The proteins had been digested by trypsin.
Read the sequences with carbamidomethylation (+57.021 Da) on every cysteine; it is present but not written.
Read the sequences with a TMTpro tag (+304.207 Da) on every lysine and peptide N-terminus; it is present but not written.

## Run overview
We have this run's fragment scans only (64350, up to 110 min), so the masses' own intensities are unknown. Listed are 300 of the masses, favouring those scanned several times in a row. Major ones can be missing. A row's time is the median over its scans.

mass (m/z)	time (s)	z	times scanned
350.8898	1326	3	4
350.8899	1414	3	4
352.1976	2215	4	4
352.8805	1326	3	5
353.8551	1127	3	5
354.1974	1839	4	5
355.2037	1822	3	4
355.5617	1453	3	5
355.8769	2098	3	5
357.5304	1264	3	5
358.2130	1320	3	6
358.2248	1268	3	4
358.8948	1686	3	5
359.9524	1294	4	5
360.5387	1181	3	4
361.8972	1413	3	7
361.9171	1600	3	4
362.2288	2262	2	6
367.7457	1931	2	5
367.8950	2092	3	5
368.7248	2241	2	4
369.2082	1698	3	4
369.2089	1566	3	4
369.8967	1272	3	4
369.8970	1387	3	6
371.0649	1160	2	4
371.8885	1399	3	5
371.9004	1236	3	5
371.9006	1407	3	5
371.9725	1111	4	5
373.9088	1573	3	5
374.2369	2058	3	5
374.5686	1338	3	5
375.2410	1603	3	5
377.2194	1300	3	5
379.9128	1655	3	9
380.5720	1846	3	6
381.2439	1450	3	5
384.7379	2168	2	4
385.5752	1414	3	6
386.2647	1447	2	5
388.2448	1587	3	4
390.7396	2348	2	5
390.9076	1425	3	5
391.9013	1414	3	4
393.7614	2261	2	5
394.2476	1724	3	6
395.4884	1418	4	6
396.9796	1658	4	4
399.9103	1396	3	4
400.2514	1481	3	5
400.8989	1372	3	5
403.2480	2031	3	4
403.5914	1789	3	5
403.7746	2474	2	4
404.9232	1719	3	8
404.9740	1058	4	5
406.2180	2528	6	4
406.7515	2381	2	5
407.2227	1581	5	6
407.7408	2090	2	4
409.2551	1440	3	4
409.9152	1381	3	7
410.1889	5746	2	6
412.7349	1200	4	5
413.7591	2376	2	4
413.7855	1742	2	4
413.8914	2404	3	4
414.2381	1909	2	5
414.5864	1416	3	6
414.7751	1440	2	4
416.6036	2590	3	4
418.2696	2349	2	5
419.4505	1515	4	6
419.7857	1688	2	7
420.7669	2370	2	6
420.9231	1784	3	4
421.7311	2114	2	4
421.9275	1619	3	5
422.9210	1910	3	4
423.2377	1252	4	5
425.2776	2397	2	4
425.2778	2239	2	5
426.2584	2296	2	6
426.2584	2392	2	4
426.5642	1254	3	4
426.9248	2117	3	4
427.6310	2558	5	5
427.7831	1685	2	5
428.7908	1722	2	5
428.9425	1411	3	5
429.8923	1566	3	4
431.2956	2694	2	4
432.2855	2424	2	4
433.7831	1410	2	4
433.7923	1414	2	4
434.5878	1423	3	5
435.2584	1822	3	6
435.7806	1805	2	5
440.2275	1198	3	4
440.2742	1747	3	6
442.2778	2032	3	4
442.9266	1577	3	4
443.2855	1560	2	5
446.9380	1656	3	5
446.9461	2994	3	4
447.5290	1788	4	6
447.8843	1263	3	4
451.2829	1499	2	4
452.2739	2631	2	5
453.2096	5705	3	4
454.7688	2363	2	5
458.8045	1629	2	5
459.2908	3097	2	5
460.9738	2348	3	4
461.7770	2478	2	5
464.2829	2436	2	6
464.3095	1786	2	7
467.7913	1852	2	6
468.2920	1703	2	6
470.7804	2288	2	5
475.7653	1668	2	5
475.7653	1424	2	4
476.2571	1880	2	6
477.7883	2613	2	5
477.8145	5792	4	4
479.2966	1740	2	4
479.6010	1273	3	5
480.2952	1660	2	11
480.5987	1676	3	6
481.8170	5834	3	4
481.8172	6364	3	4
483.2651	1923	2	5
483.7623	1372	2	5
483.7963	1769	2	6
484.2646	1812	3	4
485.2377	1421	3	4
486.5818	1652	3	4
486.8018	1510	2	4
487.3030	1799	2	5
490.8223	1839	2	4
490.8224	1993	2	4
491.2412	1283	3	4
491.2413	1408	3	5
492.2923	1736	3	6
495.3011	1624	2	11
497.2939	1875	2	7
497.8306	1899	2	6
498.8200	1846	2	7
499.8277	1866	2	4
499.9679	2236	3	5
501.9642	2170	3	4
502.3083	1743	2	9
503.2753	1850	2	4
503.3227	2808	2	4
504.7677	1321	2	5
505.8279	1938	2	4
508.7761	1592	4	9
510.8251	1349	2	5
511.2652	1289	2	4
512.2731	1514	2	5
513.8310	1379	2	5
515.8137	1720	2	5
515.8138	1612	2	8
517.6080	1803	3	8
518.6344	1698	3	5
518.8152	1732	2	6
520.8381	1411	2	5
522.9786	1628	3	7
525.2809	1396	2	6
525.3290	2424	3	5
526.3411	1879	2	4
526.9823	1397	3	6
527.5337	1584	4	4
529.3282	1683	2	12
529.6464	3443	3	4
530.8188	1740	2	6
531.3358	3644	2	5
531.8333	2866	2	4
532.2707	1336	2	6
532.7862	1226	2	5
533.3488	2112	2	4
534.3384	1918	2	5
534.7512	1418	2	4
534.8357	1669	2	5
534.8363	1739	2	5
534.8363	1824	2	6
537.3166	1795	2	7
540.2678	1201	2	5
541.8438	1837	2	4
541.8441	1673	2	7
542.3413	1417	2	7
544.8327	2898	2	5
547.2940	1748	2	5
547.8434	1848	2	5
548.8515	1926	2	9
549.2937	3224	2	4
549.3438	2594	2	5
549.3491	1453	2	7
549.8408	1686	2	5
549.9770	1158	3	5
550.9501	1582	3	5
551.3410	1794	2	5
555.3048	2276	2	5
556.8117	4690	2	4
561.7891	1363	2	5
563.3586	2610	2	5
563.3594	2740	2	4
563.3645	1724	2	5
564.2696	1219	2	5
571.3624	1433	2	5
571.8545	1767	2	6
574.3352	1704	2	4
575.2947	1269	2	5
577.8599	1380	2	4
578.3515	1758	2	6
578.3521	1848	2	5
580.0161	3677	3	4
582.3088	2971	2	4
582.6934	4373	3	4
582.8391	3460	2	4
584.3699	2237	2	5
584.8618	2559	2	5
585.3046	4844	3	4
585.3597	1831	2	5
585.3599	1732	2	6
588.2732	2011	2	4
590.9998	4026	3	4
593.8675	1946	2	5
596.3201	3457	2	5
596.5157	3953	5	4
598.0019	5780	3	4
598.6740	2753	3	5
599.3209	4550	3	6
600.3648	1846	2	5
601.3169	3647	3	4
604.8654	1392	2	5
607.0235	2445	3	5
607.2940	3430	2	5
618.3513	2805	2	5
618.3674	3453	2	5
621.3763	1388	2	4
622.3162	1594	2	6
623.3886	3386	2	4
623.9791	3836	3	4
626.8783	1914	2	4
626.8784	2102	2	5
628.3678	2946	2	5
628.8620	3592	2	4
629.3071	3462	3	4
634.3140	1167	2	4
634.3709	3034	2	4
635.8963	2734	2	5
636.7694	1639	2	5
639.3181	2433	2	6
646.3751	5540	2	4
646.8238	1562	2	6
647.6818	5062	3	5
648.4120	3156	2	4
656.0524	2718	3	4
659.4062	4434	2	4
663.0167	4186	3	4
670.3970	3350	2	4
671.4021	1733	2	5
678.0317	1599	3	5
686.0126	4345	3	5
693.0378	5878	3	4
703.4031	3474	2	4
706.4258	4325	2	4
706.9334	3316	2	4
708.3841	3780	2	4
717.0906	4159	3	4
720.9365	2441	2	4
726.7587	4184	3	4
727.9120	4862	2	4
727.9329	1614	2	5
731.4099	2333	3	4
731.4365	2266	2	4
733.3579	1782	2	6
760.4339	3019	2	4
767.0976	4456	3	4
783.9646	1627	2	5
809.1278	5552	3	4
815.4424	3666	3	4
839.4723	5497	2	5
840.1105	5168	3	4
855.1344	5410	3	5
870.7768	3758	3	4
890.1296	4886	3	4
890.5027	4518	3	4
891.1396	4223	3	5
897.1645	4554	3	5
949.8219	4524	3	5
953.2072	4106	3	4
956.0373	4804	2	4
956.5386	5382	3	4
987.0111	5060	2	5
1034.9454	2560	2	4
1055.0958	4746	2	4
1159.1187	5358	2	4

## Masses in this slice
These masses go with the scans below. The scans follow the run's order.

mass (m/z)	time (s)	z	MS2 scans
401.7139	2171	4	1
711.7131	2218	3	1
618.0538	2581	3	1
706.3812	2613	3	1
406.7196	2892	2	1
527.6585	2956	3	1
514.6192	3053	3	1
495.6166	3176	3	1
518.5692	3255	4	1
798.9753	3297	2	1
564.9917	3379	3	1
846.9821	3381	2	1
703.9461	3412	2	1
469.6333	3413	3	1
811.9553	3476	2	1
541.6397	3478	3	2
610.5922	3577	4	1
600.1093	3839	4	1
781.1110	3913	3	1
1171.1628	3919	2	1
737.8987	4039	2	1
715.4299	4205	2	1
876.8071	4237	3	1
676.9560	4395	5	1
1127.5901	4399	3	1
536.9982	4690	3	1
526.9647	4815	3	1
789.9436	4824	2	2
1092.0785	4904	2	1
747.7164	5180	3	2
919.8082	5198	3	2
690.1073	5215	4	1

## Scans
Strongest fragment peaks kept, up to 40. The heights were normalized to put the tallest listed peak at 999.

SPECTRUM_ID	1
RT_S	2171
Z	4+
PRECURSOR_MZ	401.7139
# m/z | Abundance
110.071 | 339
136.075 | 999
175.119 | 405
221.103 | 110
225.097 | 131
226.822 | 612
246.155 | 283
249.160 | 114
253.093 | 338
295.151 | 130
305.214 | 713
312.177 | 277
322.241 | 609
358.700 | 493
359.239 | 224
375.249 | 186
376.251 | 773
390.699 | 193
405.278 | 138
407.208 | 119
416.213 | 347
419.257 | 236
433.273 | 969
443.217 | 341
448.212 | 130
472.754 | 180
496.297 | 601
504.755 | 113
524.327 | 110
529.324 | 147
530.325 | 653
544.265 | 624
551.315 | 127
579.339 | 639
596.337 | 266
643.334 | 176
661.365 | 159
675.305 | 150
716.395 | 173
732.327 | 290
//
Likeliest peptide: QYLDHM(ox)HIAR
Confidence: very high, 99%
Competing matches: none found
Interpreted peaks:
mz,ion
110.071,immonium H
136.075,immonium Y
175.119,y1
246.155,y2
305.214,whole tag
358.700,y6-64^2
359.239,y3
390.699,y6^2
405.278,a1
416.213,y7-64^2
433.273,b1
448.212,y7^2
472.754,y8-64^2
496.297,y4
504.755,y8^2
579.339,y5-64
596.337,b2
643.334,y5
716.395,y6-64

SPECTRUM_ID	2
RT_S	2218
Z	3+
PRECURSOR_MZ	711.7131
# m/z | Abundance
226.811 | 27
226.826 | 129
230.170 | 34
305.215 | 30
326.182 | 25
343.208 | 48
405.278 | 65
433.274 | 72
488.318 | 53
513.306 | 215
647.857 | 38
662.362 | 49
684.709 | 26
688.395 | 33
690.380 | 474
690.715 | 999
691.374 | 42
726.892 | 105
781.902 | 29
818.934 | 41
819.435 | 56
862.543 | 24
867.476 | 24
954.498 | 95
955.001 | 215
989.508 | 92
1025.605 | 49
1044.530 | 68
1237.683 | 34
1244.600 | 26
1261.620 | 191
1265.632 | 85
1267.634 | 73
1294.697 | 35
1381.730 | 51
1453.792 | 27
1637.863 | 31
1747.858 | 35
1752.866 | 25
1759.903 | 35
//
Likeliest peptide: QM(ox)TASGPDYSKPAR
Confidence: very high, 99%
Competing matches: none found
Interpreted peaks:
mz,ion
305.215,whole tag
326.182,y3-17
343.208,y3
405.278,a1
433.274,b1
513.306,y6^2
647.857,y9^2
688.395,b4-64
690.380,precursor-64^3
690.715,precursor-64^3 13C
691.374,y10^2
726.892,y11^2
862.543,y5
1025.605,y6
1044.530,b8-64
1237.683,y8
1294.697,y9
1381.730,y10

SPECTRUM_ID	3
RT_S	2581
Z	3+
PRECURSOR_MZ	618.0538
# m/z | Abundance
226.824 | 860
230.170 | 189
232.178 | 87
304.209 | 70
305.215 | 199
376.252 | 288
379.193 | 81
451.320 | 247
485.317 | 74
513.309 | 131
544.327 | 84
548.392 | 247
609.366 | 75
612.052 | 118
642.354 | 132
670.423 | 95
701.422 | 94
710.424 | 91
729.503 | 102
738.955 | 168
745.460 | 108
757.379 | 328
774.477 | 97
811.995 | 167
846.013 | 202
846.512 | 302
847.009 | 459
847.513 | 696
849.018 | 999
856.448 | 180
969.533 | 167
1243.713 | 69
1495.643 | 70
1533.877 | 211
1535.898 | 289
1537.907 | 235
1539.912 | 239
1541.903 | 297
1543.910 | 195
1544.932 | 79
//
Likeliest peptide: AHEDVIKK
Confidence: low, 50%
Competing matches: AHEDVLKK - low, 50%
Mass alone cannot separate the I and L versions.
Interpreted peaks for the first candidate:
mz,ion
305.215,whole tag
376.252,b1
379.193,b4^2
451.320,y1
485.317,a2
513.309,b2
548.392,y4^2
612.052,precursor-18^3
642.354,b3
670.423,y6^2
701.422,b7^2
738.955,y7^2
757.379,b4
856.448,b5
969.533,b6

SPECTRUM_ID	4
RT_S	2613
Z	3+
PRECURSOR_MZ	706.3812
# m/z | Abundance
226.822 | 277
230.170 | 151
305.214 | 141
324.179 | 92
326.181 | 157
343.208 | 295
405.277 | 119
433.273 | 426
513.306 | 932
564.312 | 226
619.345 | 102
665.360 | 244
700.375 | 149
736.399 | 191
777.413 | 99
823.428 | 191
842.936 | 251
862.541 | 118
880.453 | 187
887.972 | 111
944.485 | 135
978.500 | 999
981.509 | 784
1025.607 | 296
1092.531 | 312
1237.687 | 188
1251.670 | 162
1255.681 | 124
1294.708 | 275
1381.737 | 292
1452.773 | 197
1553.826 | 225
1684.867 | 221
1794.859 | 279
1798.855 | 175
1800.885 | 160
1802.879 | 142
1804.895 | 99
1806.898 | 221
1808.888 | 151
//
Against scan 2, this peptide measures about 16.00 Da lighter. The peaks in common include that scan's b1, y3, y5, y6, y6^2, y8, y9 and y10.
Likeliest peptide: QMTASGPDYSKPAR
Confidence: very high, 99%
Competing matches: none found
Interpreted peaks:
mz,ion
305.214,whole tag
326.181,y3-17
343.208,y3
405.277,a1
433.273,b1
513.306,y6^2
564.312,b2
619.345,y8^2
665.360,b3
700.375,precursor-18^3
736.399,b4
777.413,y12^2
823.428,b5
842.936,y13^2
862.541,y5
880.453,b6
887.972,b11^2
1025.607,y6
1092.531,b8
1237.687,y8
1294.708,y9
1381.737,y10
1452.773,y11
1553.826,y12
1684.867,y13

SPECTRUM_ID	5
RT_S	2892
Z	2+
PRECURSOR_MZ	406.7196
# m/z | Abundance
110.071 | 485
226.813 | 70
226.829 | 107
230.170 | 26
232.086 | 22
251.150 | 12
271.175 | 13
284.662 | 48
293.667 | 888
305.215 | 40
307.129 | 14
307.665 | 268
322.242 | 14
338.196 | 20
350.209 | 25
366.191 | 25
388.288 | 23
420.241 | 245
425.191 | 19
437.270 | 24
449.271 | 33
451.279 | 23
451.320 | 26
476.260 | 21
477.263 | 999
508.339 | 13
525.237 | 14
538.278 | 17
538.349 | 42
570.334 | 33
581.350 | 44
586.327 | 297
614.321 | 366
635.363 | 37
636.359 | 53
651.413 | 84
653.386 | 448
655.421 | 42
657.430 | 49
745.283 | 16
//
Likeliest peptide: no reliable match

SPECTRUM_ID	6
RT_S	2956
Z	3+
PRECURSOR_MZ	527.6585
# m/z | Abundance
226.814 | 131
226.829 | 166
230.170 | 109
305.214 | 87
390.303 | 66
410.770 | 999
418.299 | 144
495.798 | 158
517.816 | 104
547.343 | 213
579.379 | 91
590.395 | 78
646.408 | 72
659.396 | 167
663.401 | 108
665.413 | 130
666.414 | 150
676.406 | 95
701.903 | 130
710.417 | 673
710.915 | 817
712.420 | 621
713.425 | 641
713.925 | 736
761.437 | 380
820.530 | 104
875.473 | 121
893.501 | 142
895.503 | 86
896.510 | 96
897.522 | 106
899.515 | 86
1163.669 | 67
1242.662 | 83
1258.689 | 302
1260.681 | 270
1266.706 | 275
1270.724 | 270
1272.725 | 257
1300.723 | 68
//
Likeliest peptide: LEVQ(deam)RAQK
Confidence: low, 55%
Competing matches: none found
Interpreted peaks:
mz,ion
305.214,whole tag
390.303,a1
418.299,b1
517.816,y6^2
547.343,b2
579.379,y2
646.408,b3
1163.669,y7

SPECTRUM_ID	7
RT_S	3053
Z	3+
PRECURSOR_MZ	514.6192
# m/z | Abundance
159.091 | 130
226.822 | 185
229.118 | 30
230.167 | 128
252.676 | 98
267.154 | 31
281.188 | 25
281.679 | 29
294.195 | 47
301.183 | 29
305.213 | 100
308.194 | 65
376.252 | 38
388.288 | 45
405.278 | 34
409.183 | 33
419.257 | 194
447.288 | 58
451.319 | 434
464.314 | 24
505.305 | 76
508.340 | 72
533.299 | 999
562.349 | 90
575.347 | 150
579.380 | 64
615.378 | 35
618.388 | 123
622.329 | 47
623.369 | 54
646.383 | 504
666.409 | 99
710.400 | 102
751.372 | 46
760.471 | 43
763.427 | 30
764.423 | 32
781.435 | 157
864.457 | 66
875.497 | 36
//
Likeliest peptide: AAQAWSDGK
Confidence: high, 90%
Competing matches: none found
Interpreted peaks:
mz,ion
159.091,immonium W
305.213,whole tag
376.252,b1
447.288,b2
451.319,y1
508.340,y2
575.347,b3
618.388,a4
623.369,y3
646.383,b4
710.400,y4

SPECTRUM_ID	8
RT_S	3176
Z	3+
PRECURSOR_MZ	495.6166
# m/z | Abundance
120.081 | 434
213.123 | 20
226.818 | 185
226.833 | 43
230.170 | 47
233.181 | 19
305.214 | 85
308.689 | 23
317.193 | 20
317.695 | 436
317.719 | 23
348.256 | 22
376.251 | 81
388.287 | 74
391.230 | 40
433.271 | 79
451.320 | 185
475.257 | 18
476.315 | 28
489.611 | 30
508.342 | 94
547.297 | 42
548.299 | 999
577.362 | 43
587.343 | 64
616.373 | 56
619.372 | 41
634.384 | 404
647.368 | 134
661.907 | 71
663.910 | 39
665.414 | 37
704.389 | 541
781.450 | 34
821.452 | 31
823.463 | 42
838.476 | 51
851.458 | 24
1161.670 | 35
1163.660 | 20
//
Likeliest peptide: AGDVGFGS(-h2o)GK
Confidence: high, 90%
Competing matches: none found
Interpreted peaks:
mz,ion
120.081,immonium F
305.214,whole tag
308.689,y4-18^2
317.695,y4^2
348.256,a1
376.251,b1
391.230,y5^2
433.271,b2
451.320,y1
489.611,precursor-18^3
508.342,y2
548.299,b3
577.362,y3
616.373,y4-18
619.372,a4
634.384,y4
647.368,b4
704.389,b5
781.450,y5
821.452,y6-17
823.463,a6
838.476,y6
851.458,b6

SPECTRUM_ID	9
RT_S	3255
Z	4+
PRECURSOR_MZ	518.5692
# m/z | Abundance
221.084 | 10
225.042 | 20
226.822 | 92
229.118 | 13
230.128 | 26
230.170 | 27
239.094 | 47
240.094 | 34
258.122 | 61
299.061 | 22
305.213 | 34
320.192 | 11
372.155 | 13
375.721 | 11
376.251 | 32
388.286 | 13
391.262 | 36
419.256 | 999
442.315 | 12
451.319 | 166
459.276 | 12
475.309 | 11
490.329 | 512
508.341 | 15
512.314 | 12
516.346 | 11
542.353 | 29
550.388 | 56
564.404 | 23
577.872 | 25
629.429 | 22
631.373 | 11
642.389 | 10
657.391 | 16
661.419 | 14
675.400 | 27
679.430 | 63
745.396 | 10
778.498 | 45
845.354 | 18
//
Likeliest peptide: APTTLEAAEKK
Confidence: high, 90%
Competing matches: none found
Interpreted peaks:
mz,ion
305.213,whole tag
376.251,b1
442.315,y2^2
451.319,y1
542.353,y4^2
577.872,y5^2
642.389,y6^2
657.391,b4-18
675.400,b4

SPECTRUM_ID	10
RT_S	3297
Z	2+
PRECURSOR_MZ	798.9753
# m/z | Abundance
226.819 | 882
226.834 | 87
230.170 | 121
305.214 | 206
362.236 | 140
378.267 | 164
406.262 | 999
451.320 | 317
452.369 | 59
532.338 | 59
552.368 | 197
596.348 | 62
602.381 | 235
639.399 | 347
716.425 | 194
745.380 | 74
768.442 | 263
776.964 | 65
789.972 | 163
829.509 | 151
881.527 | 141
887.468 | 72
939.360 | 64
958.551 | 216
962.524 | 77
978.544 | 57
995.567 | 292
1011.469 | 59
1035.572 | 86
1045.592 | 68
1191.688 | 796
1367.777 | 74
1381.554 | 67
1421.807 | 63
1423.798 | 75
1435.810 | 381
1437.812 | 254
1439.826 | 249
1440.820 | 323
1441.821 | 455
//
Likeliest peptide: TPVNLESTK
Confidence: very high, 99%
Competing matches: none found
Interpreted peaks:
mz,ion
305.214,whole tag
378.267,a1
406.262,b1
451.320,y1
552.368,y2
596.348,y8^2
602.381,b3
639.399,y3
716.425,b4
768.442,y4
789.972,precursor-18^2
829.509,b5
881.527,y5
958.551,b6
978.544,y6-17
995.567,y6
1045.592,b7
1191.688,y8

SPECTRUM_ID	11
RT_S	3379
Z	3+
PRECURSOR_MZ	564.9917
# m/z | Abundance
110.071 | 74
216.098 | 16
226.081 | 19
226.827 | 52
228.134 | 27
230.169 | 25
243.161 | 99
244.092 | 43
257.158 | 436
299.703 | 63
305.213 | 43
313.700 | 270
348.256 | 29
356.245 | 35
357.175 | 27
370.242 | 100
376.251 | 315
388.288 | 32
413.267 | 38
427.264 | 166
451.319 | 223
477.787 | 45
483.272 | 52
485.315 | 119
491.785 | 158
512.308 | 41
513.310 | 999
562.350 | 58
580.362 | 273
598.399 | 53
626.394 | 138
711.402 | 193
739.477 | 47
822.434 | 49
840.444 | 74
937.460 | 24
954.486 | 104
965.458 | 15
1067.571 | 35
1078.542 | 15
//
Likeliest peptide: AHILNEMEK
Confidence: very high, 99%
Competing matches: none found
Interpreted peaks:
mz,ion
110.071,immonium H
216.098,int. NE-28
226.081,int. NE-18
228.134,int. LN
244.092,int. NE
257.158,b2^2
305.213,whole tag
313.700,b3^2
348.256,a1
357.175,int. LNE
370.242,b4^2
376.251,b1
427.264,b5^2
451.319,y1
483.272,b6-17^2
485.315,a2
491.785,b6^2
513.310,b2
562.350,y2-18
580.362,y2
598.399,a3
626.394,b3
711.402,y3
739.477,b4
822.434,y4-18
840.444,y4
937.460,y5-17
954.486,y5
1067.571,y6

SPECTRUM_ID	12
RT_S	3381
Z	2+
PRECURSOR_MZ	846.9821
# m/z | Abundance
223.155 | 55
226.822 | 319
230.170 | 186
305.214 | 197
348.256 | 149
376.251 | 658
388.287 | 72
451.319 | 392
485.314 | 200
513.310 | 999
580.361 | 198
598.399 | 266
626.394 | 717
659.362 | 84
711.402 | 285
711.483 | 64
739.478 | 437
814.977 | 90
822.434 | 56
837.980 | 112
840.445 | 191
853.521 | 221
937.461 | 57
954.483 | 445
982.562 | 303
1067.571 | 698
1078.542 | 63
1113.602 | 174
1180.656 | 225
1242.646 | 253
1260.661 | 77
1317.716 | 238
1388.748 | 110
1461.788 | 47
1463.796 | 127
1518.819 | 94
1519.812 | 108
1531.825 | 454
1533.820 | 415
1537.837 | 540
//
The same neutral mass as scan 11, at another charge and at about the same time. The peaks in common include scan 11's b3, b4, y1, y2, y3, y4, y5 and y6.
Likeliest peptide: AHILNEMEK
Confidence: very high, 99%
Competing matches: none found
Interpreted peaks:
mz,ion
305.214,whole tag
348.256,a1
376.251,b1
451.319,y1
485.314,a2
513.310,b2
580.361,y2
598.399,a3
626.394,b3
659.362,y8^2
711.402,y3
711.483,a4
739.478,b4
822.434,y4-18
837.980,precursor-18^2
840.445,y4
853.521,b5
937.461,y5-17
954.483,y5
982.562,b6
1067.571,y6
1113.602,b7
1180.656,y7
1242.646,b8
1317.716,y8

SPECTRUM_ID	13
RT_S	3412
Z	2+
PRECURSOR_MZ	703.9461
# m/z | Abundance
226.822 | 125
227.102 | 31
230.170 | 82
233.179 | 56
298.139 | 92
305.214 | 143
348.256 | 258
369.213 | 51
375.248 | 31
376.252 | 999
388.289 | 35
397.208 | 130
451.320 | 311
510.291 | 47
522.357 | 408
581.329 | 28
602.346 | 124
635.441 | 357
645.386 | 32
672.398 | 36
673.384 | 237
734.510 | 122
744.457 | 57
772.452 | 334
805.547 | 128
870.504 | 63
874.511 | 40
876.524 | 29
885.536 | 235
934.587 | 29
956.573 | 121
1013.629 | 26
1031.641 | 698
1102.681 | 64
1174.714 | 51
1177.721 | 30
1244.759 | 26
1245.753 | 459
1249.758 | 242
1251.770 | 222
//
Likeliest peptide: APEAVIAK
Confidence: very high, 99%
Competing matches: none found
Interpreted peaks:
mz,ion
227.102,int. PE
298.139,int. PEA
305.214,whole tag
348.256,a1
376.252,b1
397.208,int. PEAV
451.320,y1
510.291,int. PEAVI
522.357,y2
581.329,int. PEAVIA
602.346,b3
635.441,y3
645.386,a4
673.384,b4
734.510,y4
744.457,a5
772.452,b5
805.547,y5
885.536,b6
934.587,y6
956.573,b7
1013.629,y7-18
1031.641,y7

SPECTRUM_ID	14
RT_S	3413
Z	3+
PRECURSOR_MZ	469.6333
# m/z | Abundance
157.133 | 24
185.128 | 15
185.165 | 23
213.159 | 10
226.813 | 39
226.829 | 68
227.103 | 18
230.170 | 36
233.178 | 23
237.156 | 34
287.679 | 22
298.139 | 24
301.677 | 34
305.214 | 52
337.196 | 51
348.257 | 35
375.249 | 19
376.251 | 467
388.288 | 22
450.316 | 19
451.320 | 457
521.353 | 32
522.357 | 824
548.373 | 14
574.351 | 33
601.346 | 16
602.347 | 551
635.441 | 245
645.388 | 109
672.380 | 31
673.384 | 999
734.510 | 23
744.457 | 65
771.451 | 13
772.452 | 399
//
The same neutral mass as scan 13, in a different charge state and at about the same time. Recurring here: scan 13's b1, b3, b4, b5, y1, y2, y3 and y4.
Likeliest peptide: APEAVIAK
Confidence: very high, 99%
Competing matches: none found
Interpreted peaks:
mz,ion
157.133,int. IA-28
185.128,int. IA
185.165,int. VI-28
213.159,int. VI
227.103,int. PE
298.139,int. PEA
305.214,whole tag
348.257,a1
376.251,b1
451.320,y1
522.357,y2
574.351,a3
602.347,b3
635.441,y3
645.388,a4
673.384,b4
734.510,y4
744.457,a5
772.452,b5

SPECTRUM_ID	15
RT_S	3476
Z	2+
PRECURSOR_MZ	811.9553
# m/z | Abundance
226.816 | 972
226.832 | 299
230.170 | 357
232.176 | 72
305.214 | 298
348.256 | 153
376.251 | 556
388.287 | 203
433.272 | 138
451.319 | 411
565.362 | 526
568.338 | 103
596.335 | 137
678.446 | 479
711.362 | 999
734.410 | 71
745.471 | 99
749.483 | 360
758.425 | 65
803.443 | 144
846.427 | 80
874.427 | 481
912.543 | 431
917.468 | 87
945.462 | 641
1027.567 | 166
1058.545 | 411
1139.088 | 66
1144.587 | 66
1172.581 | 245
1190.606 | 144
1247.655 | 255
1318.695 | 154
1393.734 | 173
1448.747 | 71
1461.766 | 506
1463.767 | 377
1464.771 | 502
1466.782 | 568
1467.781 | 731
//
Likeliest peptide: AGYDYALNK
Confidence: very high, 99%
Competing matches: none found
Interpreted peaks:
mz,ion
305.214,whole tag
348.256,a1
376.251,b1
433.272,b2
451.319,y1
565.362,y2
568.338,a3
596.335,b3
678.446,y3
711.362,b4
749.483,y4
803.443,precursor-17^2
846.427,a5
874.427,b5
912.543,y5
917.468,a6
945.462,b6
1027.567,y6
1058.545,b7
1144.587,a8
1172.581,b8
1247.655,y8

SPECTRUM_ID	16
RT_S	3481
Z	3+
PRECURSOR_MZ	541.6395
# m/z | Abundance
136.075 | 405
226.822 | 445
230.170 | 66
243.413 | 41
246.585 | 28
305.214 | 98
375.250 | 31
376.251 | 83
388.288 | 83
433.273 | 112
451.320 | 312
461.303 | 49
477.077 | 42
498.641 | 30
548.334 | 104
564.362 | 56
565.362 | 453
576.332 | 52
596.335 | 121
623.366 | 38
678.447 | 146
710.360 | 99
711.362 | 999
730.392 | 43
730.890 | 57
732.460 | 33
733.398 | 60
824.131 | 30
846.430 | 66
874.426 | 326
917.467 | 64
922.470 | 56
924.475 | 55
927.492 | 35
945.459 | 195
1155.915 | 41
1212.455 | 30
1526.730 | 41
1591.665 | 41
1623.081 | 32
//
The same neutral mass as scan 15, in a different charge state and at about the same time. Shared peaks include that scan's b2, b3, b4, b5, b6, y1, y2 and y3.
Likeliest peptide: AGYDYALNK
Confidence: very high, 99%
Competing matches: none found
Interpreted peaks:
mz,ion
136.075,immonium Y
305.214,whole tag
375.250,y4^2
376.251,b1
433.273,b2
451.320,y1
548.334,y2-17
565.362,y2
596.335,b3
678.447,y3
711.362,b4
732.460,y4-17
846.430,a5
874.426,b5
917.467,a6
945.459,b6

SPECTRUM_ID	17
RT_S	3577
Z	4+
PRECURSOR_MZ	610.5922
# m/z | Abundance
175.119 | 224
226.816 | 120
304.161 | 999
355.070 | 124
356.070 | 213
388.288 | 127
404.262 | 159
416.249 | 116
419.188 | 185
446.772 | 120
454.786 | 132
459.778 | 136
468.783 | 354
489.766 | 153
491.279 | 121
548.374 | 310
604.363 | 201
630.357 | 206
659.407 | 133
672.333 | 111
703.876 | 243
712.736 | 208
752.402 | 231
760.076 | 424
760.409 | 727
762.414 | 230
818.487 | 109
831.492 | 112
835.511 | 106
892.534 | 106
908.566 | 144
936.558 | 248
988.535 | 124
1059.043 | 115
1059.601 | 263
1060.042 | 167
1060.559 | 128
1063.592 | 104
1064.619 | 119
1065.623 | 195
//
Likeliest peptide: RGFAVTPPELTKDDER
Confidence: high, 90%
Competing matches: none found
Interpreted peaks:
mz,ion
175.119,y1
304.161,y2
419.188,y3
459.778,b6-18^2
468.783,b6^2
630.357,b9^2
703.876,y9^2
712.736,b14^3
752.402,y10^2
818.487,b5-17
835.511,b5
908.566,a6
936.558,b6
1059.601,b14-18^2

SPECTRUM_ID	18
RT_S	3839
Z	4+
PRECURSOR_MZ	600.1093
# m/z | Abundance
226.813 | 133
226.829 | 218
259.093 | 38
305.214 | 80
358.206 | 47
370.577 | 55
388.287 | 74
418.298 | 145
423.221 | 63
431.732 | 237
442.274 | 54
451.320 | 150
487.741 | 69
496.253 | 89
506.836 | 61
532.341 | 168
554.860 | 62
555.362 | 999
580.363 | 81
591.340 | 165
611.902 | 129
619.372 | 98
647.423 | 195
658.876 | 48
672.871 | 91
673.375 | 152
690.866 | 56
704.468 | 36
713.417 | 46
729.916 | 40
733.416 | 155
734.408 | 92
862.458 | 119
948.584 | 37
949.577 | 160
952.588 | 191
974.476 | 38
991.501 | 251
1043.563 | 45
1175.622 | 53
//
Likeliest peptide: INSNEELALPKEK
Confidence: very high, 99%
Competing matches: none found
Interpreted peaks:
mz,ion
259.093,int. EE
305.214,whole tag
370.577,y4^3
418.298,b1
451.320,y1
506.836,y3^2
532.341,b2
555.362,y4^2
580.363,y2
611.902,y5^2
619.372,b3
647.423,y6^2
733.416,b4
862.458,b5
974.476,b6-17
991.501,b6
1175.622,b8

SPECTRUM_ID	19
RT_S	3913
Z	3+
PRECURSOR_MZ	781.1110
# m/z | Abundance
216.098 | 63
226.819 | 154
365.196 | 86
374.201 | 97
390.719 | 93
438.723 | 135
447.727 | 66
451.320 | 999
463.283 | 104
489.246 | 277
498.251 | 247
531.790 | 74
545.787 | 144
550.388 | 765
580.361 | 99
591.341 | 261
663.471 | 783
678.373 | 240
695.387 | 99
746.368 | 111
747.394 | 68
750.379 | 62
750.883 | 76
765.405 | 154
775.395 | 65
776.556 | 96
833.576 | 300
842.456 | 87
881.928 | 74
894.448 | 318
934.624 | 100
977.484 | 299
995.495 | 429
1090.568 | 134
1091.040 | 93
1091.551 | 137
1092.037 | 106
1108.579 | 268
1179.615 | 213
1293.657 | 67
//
Likeliest peptide: SAQSSETIANNTGILVK
Confidence: very high, 99%
Competing matches: none found
Interpreted peaks:
mz,ion
216.098,int. QS
451.320,y1
463.283,b2
550.388,y2
591.341,b3
663.471,y3
678.373,b4
747.394,b5-18
765.405,b5
776.556,y4
833.576,y5
894.448,b6
934.624,y6
977.484,b7-18
995.495,b7
1090.568,b8-18
1091.551,b8-17
1108.579,b8
1179.615,b9
1293.657,b10

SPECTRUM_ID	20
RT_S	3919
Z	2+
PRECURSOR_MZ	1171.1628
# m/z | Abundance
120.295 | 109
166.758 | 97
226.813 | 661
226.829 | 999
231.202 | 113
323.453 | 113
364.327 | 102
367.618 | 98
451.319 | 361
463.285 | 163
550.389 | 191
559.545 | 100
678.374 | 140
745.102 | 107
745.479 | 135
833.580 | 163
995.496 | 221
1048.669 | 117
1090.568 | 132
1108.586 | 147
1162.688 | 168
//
Same neutral mass as scan 19, in a different charge state and at about the same time. Recurring here: that scan's b2, b4, b7, b8, y1, y2 and y5.
Likeliest peptide: SAQSSETIANNTGILVK
Confidence: very high, 99%
Competing matches: none found
Interpreted peaks:
mz,ion
451.319,y1
463.285,b2
550.389,y2
678.374,b4
833.580,y5
995.496,b7
1048.669,y7
1090.568,b8-18
1108.586,b8

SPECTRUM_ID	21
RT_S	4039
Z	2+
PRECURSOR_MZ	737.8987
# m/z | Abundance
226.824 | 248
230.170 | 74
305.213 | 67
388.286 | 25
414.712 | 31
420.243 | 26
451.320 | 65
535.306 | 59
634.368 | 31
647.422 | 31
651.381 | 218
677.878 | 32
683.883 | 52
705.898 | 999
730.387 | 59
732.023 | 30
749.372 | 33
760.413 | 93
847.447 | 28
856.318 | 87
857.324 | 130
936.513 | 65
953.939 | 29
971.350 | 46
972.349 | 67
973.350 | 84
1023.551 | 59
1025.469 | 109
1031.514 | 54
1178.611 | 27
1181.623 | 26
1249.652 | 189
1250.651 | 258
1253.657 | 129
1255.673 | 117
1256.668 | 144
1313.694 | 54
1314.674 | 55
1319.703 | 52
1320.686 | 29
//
Likeliest peptide: M(ox)SGIDSYLLR
Confidence: high, 90%
Competing matches: none found
Interpreted peaks:
mz,ion
305.213,whole tag
634.368,y5-17
651.381,y5
705.898,precursor-64^2
749.372,y6-17
760.413,b5-64
847.447,b6-64
936.513,y8
1023.551,y9

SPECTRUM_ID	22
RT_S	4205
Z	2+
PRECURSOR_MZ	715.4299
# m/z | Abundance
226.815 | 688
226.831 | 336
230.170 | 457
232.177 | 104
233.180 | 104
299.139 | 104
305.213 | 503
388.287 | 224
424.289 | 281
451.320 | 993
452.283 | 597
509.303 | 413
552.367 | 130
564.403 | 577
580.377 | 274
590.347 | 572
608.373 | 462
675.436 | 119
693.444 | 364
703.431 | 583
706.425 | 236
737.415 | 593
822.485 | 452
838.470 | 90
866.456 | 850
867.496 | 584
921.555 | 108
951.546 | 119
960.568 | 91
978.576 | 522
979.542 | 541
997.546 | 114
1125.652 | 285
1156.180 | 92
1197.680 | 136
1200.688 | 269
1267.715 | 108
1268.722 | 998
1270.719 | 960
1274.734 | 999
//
Likeliest peptide: FGVEELK
Confidence: very high, 99%
Competing matches: none found
Interpreted peaks:
mz,ion
305.213,whole tag
424.289,a1
451.320,y1
452.283,b1
509.303,b2
564.403,y2
580.377,a3
608.373,b3
675.436,y3-18
693.444,y3
706.425,precursor-18^2
737.415,b4
822.485,y4
866.456,b5
921.555,y5
951.546,a6
960.568,y6-18
978.576,y6
979.542,b6

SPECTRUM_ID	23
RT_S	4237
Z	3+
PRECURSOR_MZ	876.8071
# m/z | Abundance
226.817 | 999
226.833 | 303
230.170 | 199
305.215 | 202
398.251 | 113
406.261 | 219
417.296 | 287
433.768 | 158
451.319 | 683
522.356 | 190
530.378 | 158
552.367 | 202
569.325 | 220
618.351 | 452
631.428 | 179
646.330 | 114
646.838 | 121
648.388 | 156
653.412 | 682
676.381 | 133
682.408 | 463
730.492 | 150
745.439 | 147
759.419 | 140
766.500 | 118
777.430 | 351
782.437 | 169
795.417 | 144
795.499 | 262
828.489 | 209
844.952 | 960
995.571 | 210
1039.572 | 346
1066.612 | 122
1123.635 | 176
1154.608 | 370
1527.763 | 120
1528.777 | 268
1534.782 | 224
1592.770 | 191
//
Likeliest peptide: TYIIAEAGVNHN(deam)GSLEMAK picked at isotope +1
Confidence: high, 90%
Competing matches: none found
Interpreted peaks:
mz,ion
305.215,whole tag
406.261,b1
451.319,y1
522.356,y2
569.325,b2
646.330,y9^2
682.408,b3
782.437,y4
795.499,b4
995.571,b6
1039.572,y7
1066.612,b7
1123.635,b8
1154.608,y8

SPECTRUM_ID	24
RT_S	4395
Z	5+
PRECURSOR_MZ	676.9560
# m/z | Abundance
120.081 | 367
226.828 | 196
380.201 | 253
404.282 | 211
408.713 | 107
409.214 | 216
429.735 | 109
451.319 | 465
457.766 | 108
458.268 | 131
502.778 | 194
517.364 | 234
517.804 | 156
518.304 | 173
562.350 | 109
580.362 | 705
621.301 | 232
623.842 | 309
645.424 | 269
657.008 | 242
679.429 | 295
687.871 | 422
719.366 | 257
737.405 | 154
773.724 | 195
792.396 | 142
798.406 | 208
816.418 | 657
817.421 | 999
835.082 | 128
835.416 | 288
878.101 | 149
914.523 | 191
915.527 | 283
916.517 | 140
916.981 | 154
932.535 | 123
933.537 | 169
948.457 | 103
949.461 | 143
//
Likeliest peptide: MRPSLDIEQVATGEHWYGQQAVEK
Confidence: high, 90%
Competing matches: none found
Interpreted peaks:
mz,ion
451.319,y1
502.778,b6^2
562.350,y2-18
580.362,y2
623.842,b8^2
657.008,b15^3
679.429,y3
687.871,b9^2
737.405,b10^2
792.396,b18^3
835.082,b19^3
835.416,b19^3 13C
Probably co-isolated: VLQEGTFMPVGATESR, charge 3, m/z 676.03; its peaks: b2 517.364, b3 645.424, y7 719.366, y8 816.418, b6 932.535

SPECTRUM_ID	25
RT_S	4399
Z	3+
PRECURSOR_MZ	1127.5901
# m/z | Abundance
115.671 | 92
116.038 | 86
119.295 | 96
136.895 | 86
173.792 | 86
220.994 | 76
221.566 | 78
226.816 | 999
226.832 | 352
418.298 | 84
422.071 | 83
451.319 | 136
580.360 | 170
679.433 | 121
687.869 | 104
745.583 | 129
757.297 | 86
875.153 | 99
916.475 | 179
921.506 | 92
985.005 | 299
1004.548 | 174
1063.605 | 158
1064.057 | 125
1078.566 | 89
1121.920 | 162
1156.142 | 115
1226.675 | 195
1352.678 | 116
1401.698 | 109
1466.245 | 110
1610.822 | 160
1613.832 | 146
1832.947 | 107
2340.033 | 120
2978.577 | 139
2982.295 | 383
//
The same neutral mass as scan 24, in a different charge state and at about the same time. Shared peaks include scan 24's b9^2, y1, y2 and y3.
Likeliest peptide: MRPSLDIEQVATGEHWYGQQAVEK
Confidence: high, 90%
Competing matches: none found
Interpreted peaks:
mz,ion
451.319,y1
580.360,y2
679.433,y3
687.869,b9^2
916.475,b14^2
985.005,b15^2
1004.548,b6
1063.605,y7
1121.920,precursor-17^3
1226.675,y8

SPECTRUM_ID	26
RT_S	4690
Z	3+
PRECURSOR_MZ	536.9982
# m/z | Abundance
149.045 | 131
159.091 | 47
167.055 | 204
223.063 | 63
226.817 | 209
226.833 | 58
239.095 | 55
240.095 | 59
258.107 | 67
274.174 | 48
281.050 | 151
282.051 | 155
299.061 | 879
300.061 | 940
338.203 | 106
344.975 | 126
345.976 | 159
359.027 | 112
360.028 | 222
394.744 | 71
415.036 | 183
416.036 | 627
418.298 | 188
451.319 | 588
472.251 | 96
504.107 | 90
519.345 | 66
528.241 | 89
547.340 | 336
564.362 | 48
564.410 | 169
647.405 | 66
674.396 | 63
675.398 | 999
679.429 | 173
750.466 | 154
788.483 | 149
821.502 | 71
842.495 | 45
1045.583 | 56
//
Likeliest peptide: LEQIAADIK
Confidence: very high, 99%
Competing matches: none found
Interpreted peaks:
mz,ion
258.107,int. AAD
418.298,b1
451.319,y1
519.345,a2
547.340,b2
647.405,a3
675.398,b3
679.429,y3
750.466,y4
788.483,b4
821.502,y5
842.495,b5-17
1045.583,b7

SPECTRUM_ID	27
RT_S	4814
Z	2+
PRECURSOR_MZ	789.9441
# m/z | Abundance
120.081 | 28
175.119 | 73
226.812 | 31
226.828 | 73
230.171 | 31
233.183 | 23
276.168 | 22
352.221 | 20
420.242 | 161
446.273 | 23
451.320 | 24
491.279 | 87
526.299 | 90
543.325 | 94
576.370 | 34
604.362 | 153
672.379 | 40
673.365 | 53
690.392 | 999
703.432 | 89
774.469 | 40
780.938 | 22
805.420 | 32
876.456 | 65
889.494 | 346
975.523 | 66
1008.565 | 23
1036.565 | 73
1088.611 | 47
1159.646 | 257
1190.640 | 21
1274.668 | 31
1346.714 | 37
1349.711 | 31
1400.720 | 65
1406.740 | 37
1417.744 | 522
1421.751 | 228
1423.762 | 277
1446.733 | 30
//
Likeliest peptide: DALVADFPGLTR
Confidence: very high, 99%
Competing matches: none found
Interpreted peaks:
mz,ion
120.081,immonium F
175.119,y1
276.168,y2
420.242,b1
446.273,y4
491.279,b2
526.299,y5-17
543.325,y5
576.370,a3
604.362,b3
672.379,y6-18
673.365,y6-17
690.392,y6
703.432,b4
774.469,b5
780.938,precursor-18^2
805.420,y7
876.456,y8
889.494,b6
975.523,y9
1008.565,a7
1036.565,b7
1088.611,y10
1159.646,y11
1190.640,b9

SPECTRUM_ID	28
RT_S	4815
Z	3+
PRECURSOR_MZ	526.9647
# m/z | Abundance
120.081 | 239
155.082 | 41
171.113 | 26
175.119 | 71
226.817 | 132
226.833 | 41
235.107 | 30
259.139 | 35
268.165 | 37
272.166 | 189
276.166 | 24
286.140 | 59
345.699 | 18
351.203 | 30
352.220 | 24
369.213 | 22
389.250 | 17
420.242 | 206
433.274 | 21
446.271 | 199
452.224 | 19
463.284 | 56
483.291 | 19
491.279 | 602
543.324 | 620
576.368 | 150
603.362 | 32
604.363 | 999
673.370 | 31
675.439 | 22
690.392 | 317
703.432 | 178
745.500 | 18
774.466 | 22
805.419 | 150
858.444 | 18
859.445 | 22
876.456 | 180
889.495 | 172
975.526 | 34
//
Same neutral mass as scan 27, in a different charge state and at about the same time. Recurring here: that scan's y1, y2, y4, y5, y6, y7, y8 and y9.
Likeliest peptide: DALVADFPGLTR
Confidence: very high, 99%
Competing matches: none found
Interpreted peaks:
mz,ion
120.081,immonium F
155.082,int. PG
171.113,int. VA
175.119,y1
259.139,y2-17
268.165,int. PGL
272.166,y5^2
276.166,y2
286.140,int. VAD
345.699,y6^2
369.213,int. PGLT
389.250,y3
420.242,b1
446.271,y4
463.284,a2
491.279,b2
543.324,y5
576.368,a3
604.363,b3
673.370,y6-17
675.439,a4
690.392,y6
703.432,b4
774.466,b5
805.419,y7
858.444,y8-18
876.456,y8
889.495,b6
975.526,y9

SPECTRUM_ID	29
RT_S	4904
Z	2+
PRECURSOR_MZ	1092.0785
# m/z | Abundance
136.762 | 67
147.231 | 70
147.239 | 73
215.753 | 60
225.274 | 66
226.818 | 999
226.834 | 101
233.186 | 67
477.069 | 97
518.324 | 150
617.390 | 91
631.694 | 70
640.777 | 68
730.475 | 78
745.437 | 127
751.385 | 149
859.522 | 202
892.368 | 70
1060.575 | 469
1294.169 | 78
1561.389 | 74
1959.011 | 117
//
Likeliest peptide: GGVVIEPM(ox)LTDQWYVR
Confidence: high, 90%
Competing matches: none found
Interpreted peaks:
mz,ion
518.324,b3
617.390,b4
730.475,b5
751.385,y5
859.522,b6

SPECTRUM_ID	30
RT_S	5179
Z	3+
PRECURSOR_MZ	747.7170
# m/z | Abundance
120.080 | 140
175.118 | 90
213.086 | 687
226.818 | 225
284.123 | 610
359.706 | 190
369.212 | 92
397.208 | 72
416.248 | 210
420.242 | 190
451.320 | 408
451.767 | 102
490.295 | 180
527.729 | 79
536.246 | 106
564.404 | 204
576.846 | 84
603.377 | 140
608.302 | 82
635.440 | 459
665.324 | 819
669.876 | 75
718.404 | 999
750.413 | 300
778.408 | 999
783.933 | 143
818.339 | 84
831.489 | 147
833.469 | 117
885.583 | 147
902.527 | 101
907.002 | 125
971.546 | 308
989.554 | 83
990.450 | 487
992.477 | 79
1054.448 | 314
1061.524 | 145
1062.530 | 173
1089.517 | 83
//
Likeliest peptide: ANLDLASVVPELDM(ox)YDR
Confidence: very high, 99%
Competing matches: none found
Interpreted peaks:
mz,ion
175.118,y1
490.295,b2
527.729,y8^2
536.246,y4-64
603.377,b3
718.404,b4
831.489,b5
902.527,b6
971.546,b7-18
989.554,b7
990.450,y8-64
1054.448,y8
1089.517,y9-64
Probably co-isolated: DMGGLPDALFVIDADHEHIAIK, charge 4, m/z 747.16; its peaks: y1 451.320, y2 564.404, b3 608.302, y3 635.440, b4 665.324, b5 778.408, y5 885.583, b8 1061.524

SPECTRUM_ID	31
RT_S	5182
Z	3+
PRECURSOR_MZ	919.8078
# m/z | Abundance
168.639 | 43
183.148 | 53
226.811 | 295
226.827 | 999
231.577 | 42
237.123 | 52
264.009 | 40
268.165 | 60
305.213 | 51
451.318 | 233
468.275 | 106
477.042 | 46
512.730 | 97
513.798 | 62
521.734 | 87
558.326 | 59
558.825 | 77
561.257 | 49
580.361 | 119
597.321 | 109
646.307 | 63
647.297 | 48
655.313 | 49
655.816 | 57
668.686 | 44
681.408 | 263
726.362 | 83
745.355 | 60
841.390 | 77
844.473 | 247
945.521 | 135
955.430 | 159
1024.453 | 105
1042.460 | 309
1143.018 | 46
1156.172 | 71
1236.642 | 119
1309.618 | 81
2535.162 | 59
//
Likeliest peptide: YEEDNSPLGVIGSFTYTEK
Confidence: very high, 99%
Competing matches: none found
Interpreted peaks:
mz,ion
268.165,int. PLG
305.213,whole tag
451.318,y1
468.275,b1
580.361,y2
597.321,b2
681.408,y3
726.362,b3
841.390,b4
844.473,y4
945.521,y5
955.430,b5
1024.453,b6-18
1042.460,b6
1236.642,y8
1309.618,b9

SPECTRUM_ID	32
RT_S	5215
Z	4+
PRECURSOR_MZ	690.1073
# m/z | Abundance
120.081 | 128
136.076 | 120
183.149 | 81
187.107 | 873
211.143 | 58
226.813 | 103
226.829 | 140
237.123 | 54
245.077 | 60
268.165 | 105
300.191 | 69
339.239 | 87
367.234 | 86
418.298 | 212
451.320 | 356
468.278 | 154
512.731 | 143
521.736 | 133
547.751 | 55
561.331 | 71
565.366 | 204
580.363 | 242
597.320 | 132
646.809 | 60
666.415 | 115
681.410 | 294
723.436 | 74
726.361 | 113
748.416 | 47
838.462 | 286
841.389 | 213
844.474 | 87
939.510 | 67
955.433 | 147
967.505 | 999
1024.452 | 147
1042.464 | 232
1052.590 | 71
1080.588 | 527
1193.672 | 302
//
The same neutral mass as scan 31, in a different charge state. Recurring here: that scan's b3, b4, b5, b6, y1, y2, y3 and y4.
Likeliest peptide: YEEDNSPLGVIGSFTYTEK
Confidence: very high, 99%
Competing matches: none found
Interpreted peaks:
mz,ion
120.081,immonium F
136.076,immonium Y
268.165,int. PLG
367.234,int. PLGV
451.320,y1
468.278,b1
580.363,y2
597.320,b2
681.410,y3
726.361,b3
841.389,b4
844.474,y4
955.433,b5
1024.452,b6-18
1042.464,b6

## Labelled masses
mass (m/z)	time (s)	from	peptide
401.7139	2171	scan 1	QYLDHM(ox)HIAR
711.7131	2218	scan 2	QM(ox)TASGPDYSKPAR
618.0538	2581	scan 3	AHEDVIKK (I or L uncertain)
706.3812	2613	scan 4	QMTASGPDYSKPAR
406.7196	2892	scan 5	not assigned
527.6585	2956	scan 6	LEVQ(deam)RAQK (uncertain)
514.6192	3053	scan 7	AAQAWSDGK
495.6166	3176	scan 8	AGDVGFGS(-h2o)GK
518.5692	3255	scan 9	APTTLEAAEKK
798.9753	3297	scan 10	TPVNLESTK
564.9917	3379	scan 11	AHILNEMEK
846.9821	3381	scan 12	AHILNEMEK
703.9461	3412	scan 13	APEAVIAK
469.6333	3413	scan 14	APEAVIAK
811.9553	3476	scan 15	AGYDYALNK
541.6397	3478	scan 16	AGYDYALNK
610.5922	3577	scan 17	RGFAVTPPELTKDDER
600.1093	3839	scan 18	INSNEELALPKEK
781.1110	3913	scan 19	SAQSSETIANNTGILVK
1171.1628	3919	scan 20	SAQSSETIANNTGILVK
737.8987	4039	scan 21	M(ox)SGIDSYLLR
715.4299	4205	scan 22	FGVEELK
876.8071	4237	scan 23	TYIIAEAGVNHN(deam)GSLEMAK picked at isotope +1
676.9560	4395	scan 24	MRPSLDIEQVATGEHWYGQQAVEK
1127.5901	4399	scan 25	MRPSLDIEQVATGEHWYGQQAVEK
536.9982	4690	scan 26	LEQIAADIK
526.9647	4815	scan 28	DALVADFPGLTR
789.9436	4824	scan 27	DALVADFPGLTR
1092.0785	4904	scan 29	GGVVIEPM(ox)LTDQWYVR
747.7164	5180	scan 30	ANLDLASVVPELDM(ox)YDR
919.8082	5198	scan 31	YEEDNSPLGVIGSFTYTEK
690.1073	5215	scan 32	YEEDNSPLGVIGSFTYTEK